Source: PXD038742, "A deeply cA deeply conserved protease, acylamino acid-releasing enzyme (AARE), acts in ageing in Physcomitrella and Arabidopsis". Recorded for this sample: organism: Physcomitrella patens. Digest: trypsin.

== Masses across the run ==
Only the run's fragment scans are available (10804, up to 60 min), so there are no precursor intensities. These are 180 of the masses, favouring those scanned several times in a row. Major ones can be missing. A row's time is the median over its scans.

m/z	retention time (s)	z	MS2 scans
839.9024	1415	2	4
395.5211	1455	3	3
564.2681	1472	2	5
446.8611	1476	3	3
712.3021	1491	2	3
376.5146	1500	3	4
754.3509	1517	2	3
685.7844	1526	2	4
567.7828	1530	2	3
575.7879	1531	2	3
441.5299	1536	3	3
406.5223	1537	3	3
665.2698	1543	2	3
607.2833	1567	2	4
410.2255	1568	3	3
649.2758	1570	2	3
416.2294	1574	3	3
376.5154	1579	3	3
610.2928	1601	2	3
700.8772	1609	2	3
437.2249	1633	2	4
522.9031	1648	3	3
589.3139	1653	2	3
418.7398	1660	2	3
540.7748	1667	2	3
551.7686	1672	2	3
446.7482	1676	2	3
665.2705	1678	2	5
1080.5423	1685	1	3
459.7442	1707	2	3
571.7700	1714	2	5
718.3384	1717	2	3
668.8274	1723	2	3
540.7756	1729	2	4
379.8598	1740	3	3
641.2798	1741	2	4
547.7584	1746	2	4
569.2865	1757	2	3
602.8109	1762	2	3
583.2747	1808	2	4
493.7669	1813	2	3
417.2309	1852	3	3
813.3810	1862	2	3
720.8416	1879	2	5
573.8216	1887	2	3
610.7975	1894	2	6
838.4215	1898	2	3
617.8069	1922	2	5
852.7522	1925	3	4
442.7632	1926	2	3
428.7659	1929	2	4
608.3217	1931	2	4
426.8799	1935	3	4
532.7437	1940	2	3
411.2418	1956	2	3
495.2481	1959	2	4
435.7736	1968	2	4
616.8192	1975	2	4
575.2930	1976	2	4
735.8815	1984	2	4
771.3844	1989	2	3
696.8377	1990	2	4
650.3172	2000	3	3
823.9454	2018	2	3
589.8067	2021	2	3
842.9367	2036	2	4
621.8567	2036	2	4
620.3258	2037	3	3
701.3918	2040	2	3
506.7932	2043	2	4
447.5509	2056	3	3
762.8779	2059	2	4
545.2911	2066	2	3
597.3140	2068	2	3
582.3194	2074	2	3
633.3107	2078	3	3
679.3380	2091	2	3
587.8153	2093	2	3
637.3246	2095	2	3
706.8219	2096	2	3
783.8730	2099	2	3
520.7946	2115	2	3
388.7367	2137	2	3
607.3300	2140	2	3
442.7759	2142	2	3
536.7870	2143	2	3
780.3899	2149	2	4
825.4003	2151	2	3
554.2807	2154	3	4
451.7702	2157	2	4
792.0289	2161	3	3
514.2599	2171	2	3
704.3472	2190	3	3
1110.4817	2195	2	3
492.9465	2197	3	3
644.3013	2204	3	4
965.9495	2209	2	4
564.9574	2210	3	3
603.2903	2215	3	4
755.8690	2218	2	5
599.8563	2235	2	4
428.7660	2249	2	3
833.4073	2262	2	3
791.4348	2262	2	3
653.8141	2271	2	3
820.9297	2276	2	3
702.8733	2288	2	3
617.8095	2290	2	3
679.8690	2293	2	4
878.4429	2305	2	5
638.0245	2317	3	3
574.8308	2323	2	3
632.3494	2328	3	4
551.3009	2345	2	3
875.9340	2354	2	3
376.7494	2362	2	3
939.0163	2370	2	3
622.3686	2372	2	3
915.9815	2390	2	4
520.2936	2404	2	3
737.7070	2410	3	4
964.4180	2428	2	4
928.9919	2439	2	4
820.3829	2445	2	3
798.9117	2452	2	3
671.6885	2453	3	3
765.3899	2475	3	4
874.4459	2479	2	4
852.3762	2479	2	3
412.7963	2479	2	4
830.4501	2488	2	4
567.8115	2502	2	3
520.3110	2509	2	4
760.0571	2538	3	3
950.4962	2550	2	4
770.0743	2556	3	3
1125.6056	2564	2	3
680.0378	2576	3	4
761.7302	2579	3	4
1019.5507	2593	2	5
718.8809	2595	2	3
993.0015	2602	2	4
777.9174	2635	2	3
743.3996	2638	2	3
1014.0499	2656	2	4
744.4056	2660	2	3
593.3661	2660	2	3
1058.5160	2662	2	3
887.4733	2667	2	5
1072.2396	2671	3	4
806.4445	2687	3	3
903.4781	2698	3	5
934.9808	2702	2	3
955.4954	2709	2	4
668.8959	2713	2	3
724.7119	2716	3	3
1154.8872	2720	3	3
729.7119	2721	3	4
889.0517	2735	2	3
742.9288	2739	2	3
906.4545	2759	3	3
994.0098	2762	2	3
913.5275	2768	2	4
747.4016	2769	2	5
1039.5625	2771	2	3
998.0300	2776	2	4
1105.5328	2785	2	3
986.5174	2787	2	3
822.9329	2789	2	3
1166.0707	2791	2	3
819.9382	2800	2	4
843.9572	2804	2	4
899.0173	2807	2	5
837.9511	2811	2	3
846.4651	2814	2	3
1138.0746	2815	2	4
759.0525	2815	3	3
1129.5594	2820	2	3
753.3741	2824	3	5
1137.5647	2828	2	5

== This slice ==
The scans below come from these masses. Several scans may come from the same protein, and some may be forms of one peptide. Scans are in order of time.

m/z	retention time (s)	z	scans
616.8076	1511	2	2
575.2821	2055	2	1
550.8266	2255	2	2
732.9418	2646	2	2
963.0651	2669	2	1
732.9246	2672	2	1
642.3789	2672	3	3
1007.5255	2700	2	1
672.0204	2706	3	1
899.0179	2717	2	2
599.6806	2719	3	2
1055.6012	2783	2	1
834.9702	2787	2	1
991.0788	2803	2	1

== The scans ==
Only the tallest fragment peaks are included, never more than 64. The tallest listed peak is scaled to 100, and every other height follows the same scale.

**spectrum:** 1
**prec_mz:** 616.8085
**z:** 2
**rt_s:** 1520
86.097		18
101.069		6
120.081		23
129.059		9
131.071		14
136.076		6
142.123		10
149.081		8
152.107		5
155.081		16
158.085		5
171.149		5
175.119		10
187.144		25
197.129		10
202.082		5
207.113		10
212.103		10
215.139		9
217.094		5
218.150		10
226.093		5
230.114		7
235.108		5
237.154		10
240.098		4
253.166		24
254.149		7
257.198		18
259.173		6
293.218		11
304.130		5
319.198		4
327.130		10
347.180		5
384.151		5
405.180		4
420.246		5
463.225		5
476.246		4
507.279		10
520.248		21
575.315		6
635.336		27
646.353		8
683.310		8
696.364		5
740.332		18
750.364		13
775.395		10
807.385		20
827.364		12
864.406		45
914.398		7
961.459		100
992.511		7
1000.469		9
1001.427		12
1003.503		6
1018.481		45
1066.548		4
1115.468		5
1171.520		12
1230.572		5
Fragment ions: 175.12 = y1 +R | 646.35 = y5 | 775.40 = y6 +E | 1003.50 = y8 +VE | 230.11 = b2 +TQ | 212.10 = b2-H2O | 86.10 = L/I immonium
Best hit: TQVEETEQLR
Match confidence: 60%
Also possible: none of these - 40%
Protein: AIR9-like A9 domain-containing protein (LOC112292992, A0A2K1J8L3, Physcomitrium patens), if the peptide is right

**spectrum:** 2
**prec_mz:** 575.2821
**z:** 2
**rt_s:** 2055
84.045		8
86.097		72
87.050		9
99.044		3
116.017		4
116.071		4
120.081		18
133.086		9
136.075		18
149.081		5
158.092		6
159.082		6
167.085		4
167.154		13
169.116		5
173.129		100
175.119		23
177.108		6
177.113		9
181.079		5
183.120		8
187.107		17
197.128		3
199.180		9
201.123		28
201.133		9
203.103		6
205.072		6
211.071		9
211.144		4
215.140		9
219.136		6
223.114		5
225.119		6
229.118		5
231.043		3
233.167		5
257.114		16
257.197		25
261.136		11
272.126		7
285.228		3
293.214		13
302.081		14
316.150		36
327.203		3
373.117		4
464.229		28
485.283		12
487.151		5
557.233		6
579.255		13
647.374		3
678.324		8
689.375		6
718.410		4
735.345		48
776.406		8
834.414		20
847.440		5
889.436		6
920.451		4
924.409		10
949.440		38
Fragment ions: 175.12 = y1 +R | 464.23 = y4 +MGT | 579.26 = y5 +D | 678.32 = y6 +V | 735.35 = y7 +G | 834.41 = y8 +V | 949.44 = y9 +D | 201.12 = b2 +SI | 316.15 = b3 +D | 158.09 = y1-NH3 | 173.13 = a2 | 229.12 = int. ID | 272.13 = int. DVG | 86.10 = L/I immonium
Best hit: SIDVGVDMGTR
Match confidence: 99%
Protein: ABC transporter domain-containing protein (LOC112278267, A0A2K1L2W8, Physcomitrium patens)

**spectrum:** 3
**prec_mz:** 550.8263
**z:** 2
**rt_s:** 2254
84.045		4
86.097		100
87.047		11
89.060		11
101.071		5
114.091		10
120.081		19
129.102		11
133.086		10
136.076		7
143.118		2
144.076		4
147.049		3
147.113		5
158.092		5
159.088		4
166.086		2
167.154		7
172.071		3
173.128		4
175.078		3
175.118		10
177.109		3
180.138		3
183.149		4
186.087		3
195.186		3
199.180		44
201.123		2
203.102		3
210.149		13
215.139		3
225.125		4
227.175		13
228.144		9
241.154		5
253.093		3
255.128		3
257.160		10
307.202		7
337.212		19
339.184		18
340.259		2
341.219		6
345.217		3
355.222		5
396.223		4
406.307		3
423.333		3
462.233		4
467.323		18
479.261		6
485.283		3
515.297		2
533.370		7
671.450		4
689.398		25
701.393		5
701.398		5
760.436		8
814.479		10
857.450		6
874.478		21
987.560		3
Fragment ions: 147.11 = y1 +K | 479.26 = y4 +QGF | 689.40 = y6 +PL | 760.44 = y7 +A | 874.48 = y8 +N | 987.56 = y9 +I | 227.18 = b2 +II | 341.22 = b3 +N | 129.10 = y1-H2O | 462.23 = y4-NH3 | 857.45 = y8-NH3 | 199.18 = a2 | 158.09 = int. NA-CO | 186.09 = int. NA | 396.22 = int. INAP | 84.05 = Q-NH3 immonium | 86.10 = L/I immonium | 101.07 = Q immonium | 120.08 = F immonium
Best hit: IINAPLQGFK
Match confidence: 99%
Protein: Uncharacterized protein (LOC112291799, A0A2K1JIX3, Physcomitrium patens)

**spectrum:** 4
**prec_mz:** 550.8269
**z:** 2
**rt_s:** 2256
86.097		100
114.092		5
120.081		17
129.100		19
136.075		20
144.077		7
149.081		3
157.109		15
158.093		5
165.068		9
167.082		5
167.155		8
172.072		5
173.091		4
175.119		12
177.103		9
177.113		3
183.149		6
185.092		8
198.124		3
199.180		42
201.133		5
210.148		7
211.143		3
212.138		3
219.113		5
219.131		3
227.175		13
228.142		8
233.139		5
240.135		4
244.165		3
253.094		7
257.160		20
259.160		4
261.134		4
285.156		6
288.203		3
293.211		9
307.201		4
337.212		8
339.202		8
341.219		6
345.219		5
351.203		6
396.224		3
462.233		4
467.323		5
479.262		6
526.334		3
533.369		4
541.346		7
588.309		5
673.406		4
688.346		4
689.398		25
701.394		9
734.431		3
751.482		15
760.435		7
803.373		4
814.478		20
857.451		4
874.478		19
Same precursor as scan 3 and at about the same time. The peaks in common include scan 3's b2, b3, y4, y6, y7 and y8.
Fragment ions: 351.20 = y3 +GFK | 479.26 = y4 +Q | 689.40 = y6 +PL | 760.44 = y7 +A | 874.48 = y8 +N | 227.18 = b2 +II | 341.22 = b3 +N | 462.23 = y4-NH3 | 857.45 = y8-NH3 | 199.18 = a2 | 183.15 = int. PL-CO | 211.14 = int. PL | 339.20 = int. PLQ | 396.22 = int. INAP | 86.10 = L/I immonium | 120.08 = F immonium
Best hit: IINAPLQGFK
Match confidence: 99%
Protein: Uncharacterized protein (LOC112291799, A0A2K1JIX3, Physcomitrium patens)

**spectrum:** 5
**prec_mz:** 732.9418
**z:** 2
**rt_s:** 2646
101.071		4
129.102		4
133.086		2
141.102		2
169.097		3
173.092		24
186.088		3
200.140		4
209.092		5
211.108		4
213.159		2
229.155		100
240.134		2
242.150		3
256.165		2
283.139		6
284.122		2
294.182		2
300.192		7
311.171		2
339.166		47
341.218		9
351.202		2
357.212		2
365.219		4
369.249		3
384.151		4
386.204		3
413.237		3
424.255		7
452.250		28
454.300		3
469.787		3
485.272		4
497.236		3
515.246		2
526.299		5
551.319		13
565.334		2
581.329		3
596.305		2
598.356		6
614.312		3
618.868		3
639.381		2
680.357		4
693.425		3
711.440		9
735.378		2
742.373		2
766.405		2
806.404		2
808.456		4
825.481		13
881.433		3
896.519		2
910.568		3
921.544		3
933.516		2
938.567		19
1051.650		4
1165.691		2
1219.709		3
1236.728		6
Fragment ions: 229.16 = y2 +PL | 300.19 = y3 +A | 357.21 = b3 +KEV | 485.27 = b4 +Q | 598.36 = b5 +L | 711.44 = b6 +I | 825.48 = b7 +N | 938.57 = b8 +I | 469.79 = b8²⁺ | 1051.65 = b9 +I | 1165.69 = b10 +N | 1236.73 = b11 +A | 618.87 = b11²⁺ | 240.13 = b2-H2O | 581.33 = b5-NH3 | 693.43 = b6-H2O | 808.46 = b7-NH3 | 921.54 = b8-NH3 | 1219.71 = b11-NH3 | 910.57 = a8 | 141.10 = int. AP-CO | 169.10 = int. AP | 186.09 = int. NA | 242.15 = int. QL | 283.14 = int. NAP | 341.22 = int. VQL | 454.30 = int. VQLI | 101.07 = Q immonium
Best hit: KEVQLINIINAPL
Match confidence: 99%
Protein: Uncharacterized protein (LOC112291799, A0A2K1JIX3, Physcomitrium patens)

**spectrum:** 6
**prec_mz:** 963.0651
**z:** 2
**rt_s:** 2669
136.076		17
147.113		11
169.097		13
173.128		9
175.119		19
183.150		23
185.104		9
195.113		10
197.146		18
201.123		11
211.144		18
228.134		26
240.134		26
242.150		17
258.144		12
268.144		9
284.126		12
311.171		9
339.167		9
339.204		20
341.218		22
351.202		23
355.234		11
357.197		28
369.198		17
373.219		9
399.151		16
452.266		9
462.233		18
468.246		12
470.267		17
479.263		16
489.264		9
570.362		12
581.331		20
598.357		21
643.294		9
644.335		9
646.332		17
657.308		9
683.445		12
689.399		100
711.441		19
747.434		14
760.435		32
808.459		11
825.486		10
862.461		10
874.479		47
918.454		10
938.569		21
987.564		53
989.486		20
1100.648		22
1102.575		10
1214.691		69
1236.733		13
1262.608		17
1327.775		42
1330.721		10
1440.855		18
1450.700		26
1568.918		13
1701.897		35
Against scan 5, the neutral mass is about 460.25 Da heavier. Recurring here: that scan's b5, b6, b7, b8 and b11. Shifted by that mass: scan 5's y2 to 689.40 (y6 here), y3 to 760.44 (y7 here).
Fragment ions: 147.11 = y1 +K | 351.20 = y3 +GF | 479.26 = y4 +Q | 689.40 = y6 +PL | 760.44 = y7 +A | 874.48 = y8 +N | 987.56 = y9 +I | 1100.65 = y10 +I | 1214.69 = y11 +N | 1327.78 = y12 +I | 1440.86 = y13 +L | 1568.92 = y14 +Q | 258.14 = b2 +KE | 598.36 = b5 +VQL | 711.44 = b6 +I | 825.49 = b7 +N | 938.57 = b8 +I | 1236.73 = b11 +INA | 462.23 = y4-NH3 | 240.13 = b2-H2O | 339.20 = b3-H2O | 468.25 = b4-NH3 | 581.33 = b5-NH3 | 808.46 = b7-NH3 | 570.36 = a5 | 683.45 = a6 | 169.10 = int. AP | 183.15 = int. PL-CO | 211.14 = int. PL | 228.13 = int. VQ | 242.15 = int. QL | 341.22 = int. VQL | 355.23 = int. QLI
Best hit: KEVQLINIINAPLQGFK
Match confidence: 99%
Protein: Uncharacterized protein (LOC112291799, A0A2K1JIX3, Physcomitrium patens)

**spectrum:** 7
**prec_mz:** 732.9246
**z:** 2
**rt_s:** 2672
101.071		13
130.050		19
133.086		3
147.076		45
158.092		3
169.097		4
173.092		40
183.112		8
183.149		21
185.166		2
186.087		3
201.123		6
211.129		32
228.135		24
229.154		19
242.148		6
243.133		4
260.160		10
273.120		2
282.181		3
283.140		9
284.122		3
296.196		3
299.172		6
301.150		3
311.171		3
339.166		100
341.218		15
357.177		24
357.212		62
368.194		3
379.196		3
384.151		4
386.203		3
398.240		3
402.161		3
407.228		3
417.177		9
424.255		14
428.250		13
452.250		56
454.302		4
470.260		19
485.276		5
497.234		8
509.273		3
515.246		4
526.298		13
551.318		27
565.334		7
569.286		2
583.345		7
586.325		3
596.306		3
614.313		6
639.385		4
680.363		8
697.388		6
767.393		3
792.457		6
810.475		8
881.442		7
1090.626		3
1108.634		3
Fragment ions: 147.08 = y1 +Q | 260.16 = y2 +L | 357.21 = y3 +P | 428.25 = y4 +A | 357.18 = b3 +EVQ | 470.26 = b4 +L | 583.35 = b5 +I | 697.39 = b6 +N | 810.48 = b7 +I | 1108.63 = b10 +INA | 130.05 = y1-NH3 | 242.15 = y2-H2O | 243.13 = y2-NH3 | 339.17 = b3-H2O | 452.25 = b4-H2O | 565.33 = b5-H2O | 680.36 = b6-NH3 | 792.46 = b7-H2O | 1090.63 = b10-H2O | 201.12 = a2 | 158.09 = int. NA-CO | 169.10 = int. AP | 186.09 = int. NA | 228.14 = int. VQ | 282.18 = int. APL | 283.14 = int. NAP | 299.17 = int. INA | 341.22 = int. VQL | 454.30 = int. VQLI | 101.07 = Q immonium
Best hit: EVQLINIINAPLQ
Match confidence: 99%
Protein: Uncharacterized protein (LOC112291799, A0A2K1JIX3, Physcomitrium patens)

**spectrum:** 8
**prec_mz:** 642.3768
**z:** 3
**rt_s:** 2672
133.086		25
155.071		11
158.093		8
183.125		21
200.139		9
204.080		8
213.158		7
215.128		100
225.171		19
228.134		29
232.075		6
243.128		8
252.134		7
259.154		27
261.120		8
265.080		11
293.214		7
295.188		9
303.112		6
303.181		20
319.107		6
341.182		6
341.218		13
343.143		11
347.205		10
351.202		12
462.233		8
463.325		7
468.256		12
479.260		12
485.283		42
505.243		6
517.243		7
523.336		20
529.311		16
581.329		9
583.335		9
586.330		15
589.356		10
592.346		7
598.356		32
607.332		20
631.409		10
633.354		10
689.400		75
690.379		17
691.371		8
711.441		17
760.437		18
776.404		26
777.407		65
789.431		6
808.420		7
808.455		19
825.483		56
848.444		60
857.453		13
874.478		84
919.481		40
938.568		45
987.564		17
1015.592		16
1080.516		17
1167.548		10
The same neutral mass as scan 6, at another charge and at about the same time. Recurring here: that scan's b7, b8, y3, y4, y6, y7, y8 and y9.
Fragment ions: 351.20 = y3 +GFK | 479.26 = y4 +Q | 592.35 = y5 +L | 689.40 = y6 +P | 760.44 = y7 +A | 874.48 = y8 +N | 987.56 = y9 +I | 598.36 = b5 | 711.44 = b6 +I | 825.48 = b7 +N | 938.57 = b8 +I | 462.23 = y4-NH3 | 857.45 = y8-NH3 | 581.33 = b5-NH3 | 808.46 = b7-NH3 | 341.22 = int. VQL
Best hit: KEVQLINIINAPLQGFK
Match confidence: 99%
Protein: Uncharacterized protein (LOC112291799, A0A2K1JIX3, Physcomitrium patens)

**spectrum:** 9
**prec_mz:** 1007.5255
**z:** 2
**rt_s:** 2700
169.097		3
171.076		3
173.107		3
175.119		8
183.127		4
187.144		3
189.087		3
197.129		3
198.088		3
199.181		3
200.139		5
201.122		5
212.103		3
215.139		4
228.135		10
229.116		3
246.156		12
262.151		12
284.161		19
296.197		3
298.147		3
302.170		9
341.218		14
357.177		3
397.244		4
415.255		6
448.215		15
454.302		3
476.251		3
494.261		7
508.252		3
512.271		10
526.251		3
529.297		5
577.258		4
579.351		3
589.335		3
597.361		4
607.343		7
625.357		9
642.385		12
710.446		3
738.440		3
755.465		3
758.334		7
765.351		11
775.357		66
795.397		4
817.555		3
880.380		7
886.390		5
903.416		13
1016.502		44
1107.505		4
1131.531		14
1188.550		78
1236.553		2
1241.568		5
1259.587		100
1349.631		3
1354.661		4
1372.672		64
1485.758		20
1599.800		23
Fragment ions: 175.12 = y1 +R | 262.15 = y2 +S | 448.22 = y4 +GE | 577.26 = y5 +E | 775.36 = y7 +PT | 903.42 = y8 +Q | 1016.50 = y9 +L | 1131.53 = y10 +D | 1188.55 = y11 +G | 1259.59 = y12 +A | 1372.67 = y13 +L | 1485.76 = y14 +L | 1599.80 = y15 +N | 189.09 = b2 +ST | 302.17 = b3 +L | 415.26 = b4 +L | 529.30 = b5 +N | 642.39 = b6 +L | 755.47 = b7 +L | 758.33 = y7-NH3 | 886.39 = y8-NH3 | 1241.57 = y12-H2O | 1354.66 = y13-H2O | 171.08 = b2-H2O | 284.16 = b3-H2O | 397.24 = b4-H2O | 512.27 = b5-NH3 | 625.36 = b6-NH3 | 738.44 = b7-NH3 | 187.14 = int. TL-CO | 197.13 = int. TL-H2O | 200.14 = int. LN-CO | 201.12 = int. DL-CO | 215.14 = int. TL | 228.14 = int. LN | 229.12 = int. DL | 341.22 = int. LLN | 357.18 = int. DLQ | 454.30 = int. LLNL
Best hit: STLLNLLAGDLQPTEGESR
Match confidence: 99%
Protein: ABC transporter domain-containing protein (LOC112278267, A0A2K1L2W8, Physcomitrium patens)

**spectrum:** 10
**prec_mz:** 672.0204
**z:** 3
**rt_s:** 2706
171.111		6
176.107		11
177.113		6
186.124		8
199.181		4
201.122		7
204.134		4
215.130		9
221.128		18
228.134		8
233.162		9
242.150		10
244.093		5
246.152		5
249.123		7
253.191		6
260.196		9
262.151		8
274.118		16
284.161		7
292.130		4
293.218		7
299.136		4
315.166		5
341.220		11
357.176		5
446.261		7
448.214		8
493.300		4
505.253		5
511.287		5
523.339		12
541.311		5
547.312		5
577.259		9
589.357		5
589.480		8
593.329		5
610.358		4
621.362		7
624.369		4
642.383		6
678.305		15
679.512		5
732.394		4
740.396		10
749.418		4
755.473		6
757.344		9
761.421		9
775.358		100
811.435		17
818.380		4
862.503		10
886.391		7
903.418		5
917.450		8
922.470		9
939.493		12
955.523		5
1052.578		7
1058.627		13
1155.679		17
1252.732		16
The same neutral mass as scan 9, in a different charge state and at about the same time. Recurring here: scan 9's b6, b7, y2, y4, y5, y7 and y8.
Fragment ions: 262.15 = y2 +SR | 448.21 = y4 +GE | 577.26 = y5 +E | 678.31 = y6 +T | 775.36 = y7 +P | 903.42 = y8 +Q | 642.38 = b6 | 755.47 = b7 +L | 757.34 = y7-H2O | 886.39 = y8-NH3 | 284.16 = b3-H2O | 511.29 = b5-H2O | 624.37 = b6-H2O | 242.15 = int. LAG | 244.09 = int. AGD | 341.22 = int. LLN | 357.18 = int. DLQ
Best hit: STLLNLLAGDLQPTEGESR
Match confidence: 90%
Protein: ABC transporter domain-containing protein (LOC112278267, A0A2K1L2W8, Physcomitrium patens)
Likely co-fragmented peptide: FTDVGKLPPPVLQFVDLK [z=3] - 249.12 = b2 | 260.20 = y2 | 621.36 = y5 | 749.42 = y6 | 761.42 = b7 | 862.50 = y7 | 955.52 = b9 | 1052.58 = b10 | 1058.63 = y9 | 1155.68 = y10 | 1252.73 = y11

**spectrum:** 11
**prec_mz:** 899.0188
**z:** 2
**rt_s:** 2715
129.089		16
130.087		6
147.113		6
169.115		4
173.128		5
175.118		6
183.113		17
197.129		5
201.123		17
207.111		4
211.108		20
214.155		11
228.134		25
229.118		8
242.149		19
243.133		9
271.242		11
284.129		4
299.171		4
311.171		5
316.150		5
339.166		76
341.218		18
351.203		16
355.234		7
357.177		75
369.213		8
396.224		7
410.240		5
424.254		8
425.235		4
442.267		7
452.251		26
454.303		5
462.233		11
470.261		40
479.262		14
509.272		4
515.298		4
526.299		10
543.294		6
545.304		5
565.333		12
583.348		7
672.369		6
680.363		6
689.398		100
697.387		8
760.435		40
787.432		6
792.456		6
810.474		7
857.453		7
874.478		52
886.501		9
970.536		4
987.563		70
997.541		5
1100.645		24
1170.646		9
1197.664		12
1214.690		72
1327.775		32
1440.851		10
Compared with scan 8, the neutral mass is about 128.09 Da lighter. Recurring here: scan 8's y3, y4, y6, y7, y8 and y9. Shifted by that mass: that scan's b5 to 470.26 (b4 here), b6 to 583.35 (b5 here), b7 to 697.39 (b6 here), b8 to 810.47 (b7 here).
Fragment ions: 147.11 = y1 +K | 351.20 = y3 +GF | 479.26 = y4 +Q | 689.40 = y6 +PL | 760.44 = y7 +A | 874.48 = y8 +N | 987.56 = y9 +I | 1100.65 = y10 +I | 1214.69 = y11 +N | 1327.78 = y12 +I | 1440.85 = y13 +L | 229.12 = b2 +EV | 357.18 = b3 +Q | 470.26 = b4 +L | 583.35 = b5 +I | 697.39 = b6 +N | 810.47 = b7 +I | 130.09 = y1-NH3 | 462.23 = y4-NH3 | 672.37 = y6-NH3 | 857.45 = y8-NH3 | 970.54 = y9-NH3 | 1197.66 = y11-NH3 | 211.11 = b2-H2O | 339.17 = b3-H2O | 452.25 = b4-H2O | 565.33 = b5-H2O | 680.36 = b6-NH3 | 792.46 = b7-H2O | 201.12 = a2 | 442.27 = a4 | 214.16 = int. QL-CO | 228.13 = int. VQ | 242.15 = int. QL | 299.17 = int. INA | 341.22 = int. VQL | 355.23 = int. QLI | 396.22 = int. INAP | 410.24 = int. APLQ | 454.30 = int. VQLI | 543.29 = int. PLQGF
Best hit: EVQLINIINAPLQGFK
Match confidence: 99%
Protein: Uncharacterized protein (LOC112291799, A0A2K1JIX3, Physcomitrium patens)
Likely co-fragmented peptide: SFDQFANVVLEGALER [z=2] - 175.12 = y1 | 545.30 = y5 | 787.43 = y7 | 886.50 = y8 | 1170.65 = y11

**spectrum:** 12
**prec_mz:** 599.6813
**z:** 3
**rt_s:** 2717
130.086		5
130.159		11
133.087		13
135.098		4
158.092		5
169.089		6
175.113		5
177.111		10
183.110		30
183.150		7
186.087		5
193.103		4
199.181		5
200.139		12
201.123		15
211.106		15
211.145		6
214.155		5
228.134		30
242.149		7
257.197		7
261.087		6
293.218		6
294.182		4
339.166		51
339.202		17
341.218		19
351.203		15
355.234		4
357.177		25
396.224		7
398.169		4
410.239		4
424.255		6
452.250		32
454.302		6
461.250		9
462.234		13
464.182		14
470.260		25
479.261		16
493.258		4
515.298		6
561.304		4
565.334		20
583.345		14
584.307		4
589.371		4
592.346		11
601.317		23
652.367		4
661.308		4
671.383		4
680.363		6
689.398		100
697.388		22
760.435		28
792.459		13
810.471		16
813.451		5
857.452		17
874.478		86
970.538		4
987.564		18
The same neutral mass as scan 11, in a different charge state and at about the same time. Recurring here: scan 11's b6, b7, y3, y4, y6, y7, y8 and y9.
Fragment ions: 294.18 = y2 +FK | 351.20 = y3 +G | 479.26 = y4 +Q | 592.35 = y5 +L | 689.40 = y6 +P | 760.44 = y7 +A | 874.48 = y8 +N | 987.56 = y9 +I | 357.18 = b3 +EVQ | 470.26 = b4 +L | 583.35 = b5 +I | 697.39 = b6 +N | 810.47 = b7 +I | 130.09 = y1-NH3 | 461.25 = y4-H2O | 462.23 = y4-NH3 | 857.45 = y8-NH3 | 970.54 = y9-NH3 | 211.11 = b2-H2O | 339.17 = b3-H2O | 452.25 = b4-H2O | 565.33 = b5-H2O | 680.36 = b6-NH3 | 792.46 = b7-H2O | 201.12 = a2 | 158.09 = int. NA-CO | 183.15 = int. PL-CO | 186.09 = int. NA | 200.14 = int. VQ-CO | 211.15 = int. PL | 214.16 = int. QL-CO | 228.13 = int. VQ | 242.15 = int. QL | 339.20 = int. PLQ | 341.22 = int. VQL | 355.23 = int. QLI | 396.22 = int. INAP | 410.24 = int. APLQ | 454.30 = int. VQLI
Best hit: EVQLINIINAPLQGFK
Match confidence: 99%
Protein: Uncharacterized protein (LOC112291799, A0A2K1JIX3, Physcomitrium patens)

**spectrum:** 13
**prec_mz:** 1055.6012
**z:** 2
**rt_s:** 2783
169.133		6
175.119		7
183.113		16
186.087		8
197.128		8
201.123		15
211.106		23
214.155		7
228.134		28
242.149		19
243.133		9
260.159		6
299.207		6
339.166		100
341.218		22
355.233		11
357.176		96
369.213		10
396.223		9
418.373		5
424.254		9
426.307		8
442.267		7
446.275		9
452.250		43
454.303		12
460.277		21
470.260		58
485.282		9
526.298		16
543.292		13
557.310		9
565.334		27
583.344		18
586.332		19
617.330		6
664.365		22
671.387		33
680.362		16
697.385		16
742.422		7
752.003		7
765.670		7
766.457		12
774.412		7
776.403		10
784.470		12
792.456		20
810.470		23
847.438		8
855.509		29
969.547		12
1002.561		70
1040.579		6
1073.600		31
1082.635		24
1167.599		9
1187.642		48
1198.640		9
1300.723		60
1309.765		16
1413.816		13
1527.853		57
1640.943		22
Against scan 11, this peptide measures about 313.16 Da heavier. The peaks in common include scan 11's b3, b4, b5, b6 and b7. Shifted by that mass: that scan's y1 to 460.28 (y4 here), y3 to 664.37 (y6 here), y6 to 1002.56 (y9 here), y7 to 1073.60 (y10 here), y8 to 1187.64 (y11 here).
Fragment ions: 460.28 = y4 | 664.37 = y6 +GF | 1002.56 = y9 +PLQ | 1073.60 = y10 +A | 1187.64 = y11 +N | 1300.72 = y12 +I | 1413.82 = y13 +I | 1527.85 = y14 +N | 1640.94 = y15 +I | 357.18 = b3 +EVQ | 470.26 = b4 +L | 583.34 = b5 +I | 697.39 = b6 +N | 810.47 = b7 +I | 442.27 = y4-H2O | 774.41 = y7-H2O | 211.11 = b2-H2O | 339.17 = b3-H2O | 452.25 = b4-H2O | 565.33 = b5-H2O | 680.36 = b6-NH3 | 792.46 = b7-H2O | 201.12 = a2 | 186.09 = int. NA | 214.16 = int. QL-CO | 228.13 = int. VQ | 242.15 = int. QL | 341.22 = int. VQL | 355.23 = int. QLI | 396.22 = int. INAP | 446.28 = int. GFKI | 454.30 = int. VQLI | 543.29 = int. PLQGF | 671.39 = int. PLQGFK
Best hit: EVQLINIINAPLQGFKIAE
Match confidence: 99%
Protein: Uncharacterized protein (LOC112291799, A0A2K1JIX3, Physcomitrium patens)

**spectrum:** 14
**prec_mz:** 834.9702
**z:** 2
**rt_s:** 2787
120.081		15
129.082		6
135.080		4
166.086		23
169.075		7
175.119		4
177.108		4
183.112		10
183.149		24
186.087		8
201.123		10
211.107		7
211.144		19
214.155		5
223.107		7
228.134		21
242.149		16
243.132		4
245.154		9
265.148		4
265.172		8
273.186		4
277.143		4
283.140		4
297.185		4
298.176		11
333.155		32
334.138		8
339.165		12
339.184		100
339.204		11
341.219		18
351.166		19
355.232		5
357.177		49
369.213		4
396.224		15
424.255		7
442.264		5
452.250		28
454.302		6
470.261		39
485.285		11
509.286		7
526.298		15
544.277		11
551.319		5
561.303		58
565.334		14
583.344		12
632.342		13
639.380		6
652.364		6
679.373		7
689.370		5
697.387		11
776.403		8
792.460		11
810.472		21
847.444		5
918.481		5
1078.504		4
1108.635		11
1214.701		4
Compared with scan 12, this peptide measures about 128.10 Da lighter. Shared peaks include that scan's b3, b4, b5, b6 and b7. Shifted by that mass: that scan's y2 to 166.09 (y1 here), y3 to 223.11 (y2 here), y4 to 351.17 (y3 here), y6 to 561.30 (y5 here), y7 to 632.34 (y6 here).
Fragment ions: 166.09 = y1 +F | 223.11 = y2 +G | 351.17 = y3 +Q | 561.30 = y5 +PL | 632.34 = y6 +A | 357.18 = b3 +EVQ | 470.26 = b4 +L | 583.34 = b5 +I | 697.39 = b6 +N | 810.47 = b7 +I | 1108.64 = b10 +INA | 333.16 = y3-H2O | 334.14 = y3-NH3 | 544.28 = y5-NH3 | 211.11 = b2-H2O | 339.17 = b3-H2O | 452.25 = b4-H2O | 565.33 = b5-H2O | 679.37 = b6-H2O | 792.46 = b7-H2O | 201.12 = a2 | 442.26 = a4 | 183.15 = int. PL-CO | 186.09 = int. NA | 211.14 = int. PL | 214.16 = int. QL-CO | 228.13 = int. VQ | 242.15 = int. QL | 283.14 = int. NAP | 339.20 = int. PLQ | 341.22 = int. VQL | 355.23 = int. QLI | 396.22 = int. INAP | 454.30 = int. VQLI | 120.08 = F immonium
Best hit: EVQLINIINAPLQGF
Match confidence: 99%
Protein: Uncharacterized protein (LOC112291799, A0A2K1JIX3, Physcomitrium patens)

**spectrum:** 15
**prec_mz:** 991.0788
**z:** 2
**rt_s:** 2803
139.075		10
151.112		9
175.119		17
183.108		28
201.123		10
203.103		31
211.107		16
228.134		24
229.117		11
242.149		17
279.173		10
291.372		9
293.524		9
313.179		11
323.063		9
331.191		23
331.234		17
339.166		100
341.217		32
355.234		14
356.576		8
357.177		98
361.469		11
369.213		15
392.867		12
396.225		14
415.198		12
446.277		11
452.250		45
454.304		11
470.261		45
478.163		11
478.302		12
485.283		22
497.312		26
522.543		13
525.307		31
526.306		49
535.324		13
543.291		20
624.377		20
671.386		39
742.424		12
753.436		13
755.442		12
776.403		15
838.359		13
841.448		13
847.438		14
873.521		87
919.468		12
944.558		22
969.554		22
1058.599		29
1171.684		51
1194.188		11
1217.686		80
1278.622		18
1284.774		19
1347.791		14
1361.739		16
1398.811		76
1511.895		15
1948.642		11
Compared with scan 13, the neutral mass is about 129.04 Da lighter. Recurring here: that scan's b3 and b4. Moved by the same mass: scan 13's y4 to 331.23 (y3 here), y6 to 535.32 (y5 here), y9 to 873.52 (y8 here), y10 to 944.56 (y9 here), y11 to 1058.60 (y10 here).
Fragment ions: 331.23 = y3 +KIA | 478.30 = y4 +F | 535.32 = y5 +G | 873.52 = y8 +PLQ | 944.56 = y9 +A | 1058.60 = y10 +N | 1171.68 = y11 +I | 1284.77 = y12 +I | 1398.81 = y13 +N | 1511.90 = y14 +I | 229.12 = b2 +EV | 357.18 = b3 +Q | 470.26 = b4 +L | 211.11 = b2-H2O | 339.17 = b3-H2O | 452.25 = b4-H2O | 201.12 = a2 | 228.13 = int. VQ | 242.15 = int. QL | 341.22 = int. VQL | 355.23 = int. QLI | 396.23 = int. INAP | 446.28 = int. GFKI | 454.30 = int. VQLI | 543.29 = int. PLQGF | 671.39 = int. PLQGFK
Best hit: EVQLINIINAPLQGFKIA
Match confidence: 99%
Protein: Uncharacterized protein (LOC112291799, A0A2K1JIX3, Physcomitrium patens)

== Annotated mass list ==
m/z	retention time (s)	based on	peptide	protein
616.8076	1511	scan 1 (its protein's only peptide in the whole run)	TQVEETEQLR (uncertain)	AIR9-like A9 domain-containing protein (A0A2K1J8L3), if the peptide is right (rests on one peptide)
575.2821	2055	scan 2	SIDVGVDMGTR	ABC transporter domain-containing protein (A0A2K1L2W8)
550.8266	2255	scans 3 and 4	IINAPLQGFK	Uncharacterized protein (A0A2K1JIX3)
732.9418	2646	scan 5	KEVQLINIINAPL	Uncharacterized protein (A0A2K1JIX3)
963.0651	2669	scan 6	KEVQLINIINAPLQGFK	Uncharacterized protein (A0A2K1JIX3)
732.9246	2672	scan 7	EVQLINIINAPLQ	Uncharacterized protein (A0A2K1JIX3)
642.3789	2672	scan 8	KEVQLINIINAPLQGFK	Uncharacterized protein (A0A2K1JIX3)
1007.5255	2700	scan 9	STLLNLLAGDLQPTEGESR	ABC transporter domain-containing protein (A0A2K1L2W8)
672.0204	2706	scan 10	STLLNLLAGDLQPTEGESR	ABC transporter domain-containing protein (A0A2K1L2W8)
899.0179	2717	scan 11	EVQLINIINAPLQGFK	Uncharacterized protein (A0A2K1JIX3)
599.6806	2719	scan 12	EVQLINIINAPLQGFK	Uncharacterized protein (A0A2K1JIX3)
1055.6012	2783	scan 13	EVQLINIINAPLQGFKIAE	Uncharacterized protein (A0A2K1JIX3)
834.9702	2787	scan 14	EVQLINIINAPLQGF	Uncharacterized protein (A0A2K1JIX3)
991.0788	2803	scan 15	EVQLINIINAPLQGFKIA	Uncharacterized protein (A0A2K1JIX3)

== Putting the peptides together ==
- Scans 2, 9 and 10: 2 peptides of ABC transporter domain-containing protein (LOC112278267, A0A2K1L2W8, Physcomitrium patens). These scans cover residues 519-529 and 541-559 of its 727 residues.
- Scans 3, 4, 5, 6, 7, 8, 11, 12, 13, 14 and 15: 8 peptides of Uncharacterized protein (LOC112291799, A0A2K1JIX3, Physcomitrium patens). These scans cover residues 218-237 of its 543 residues.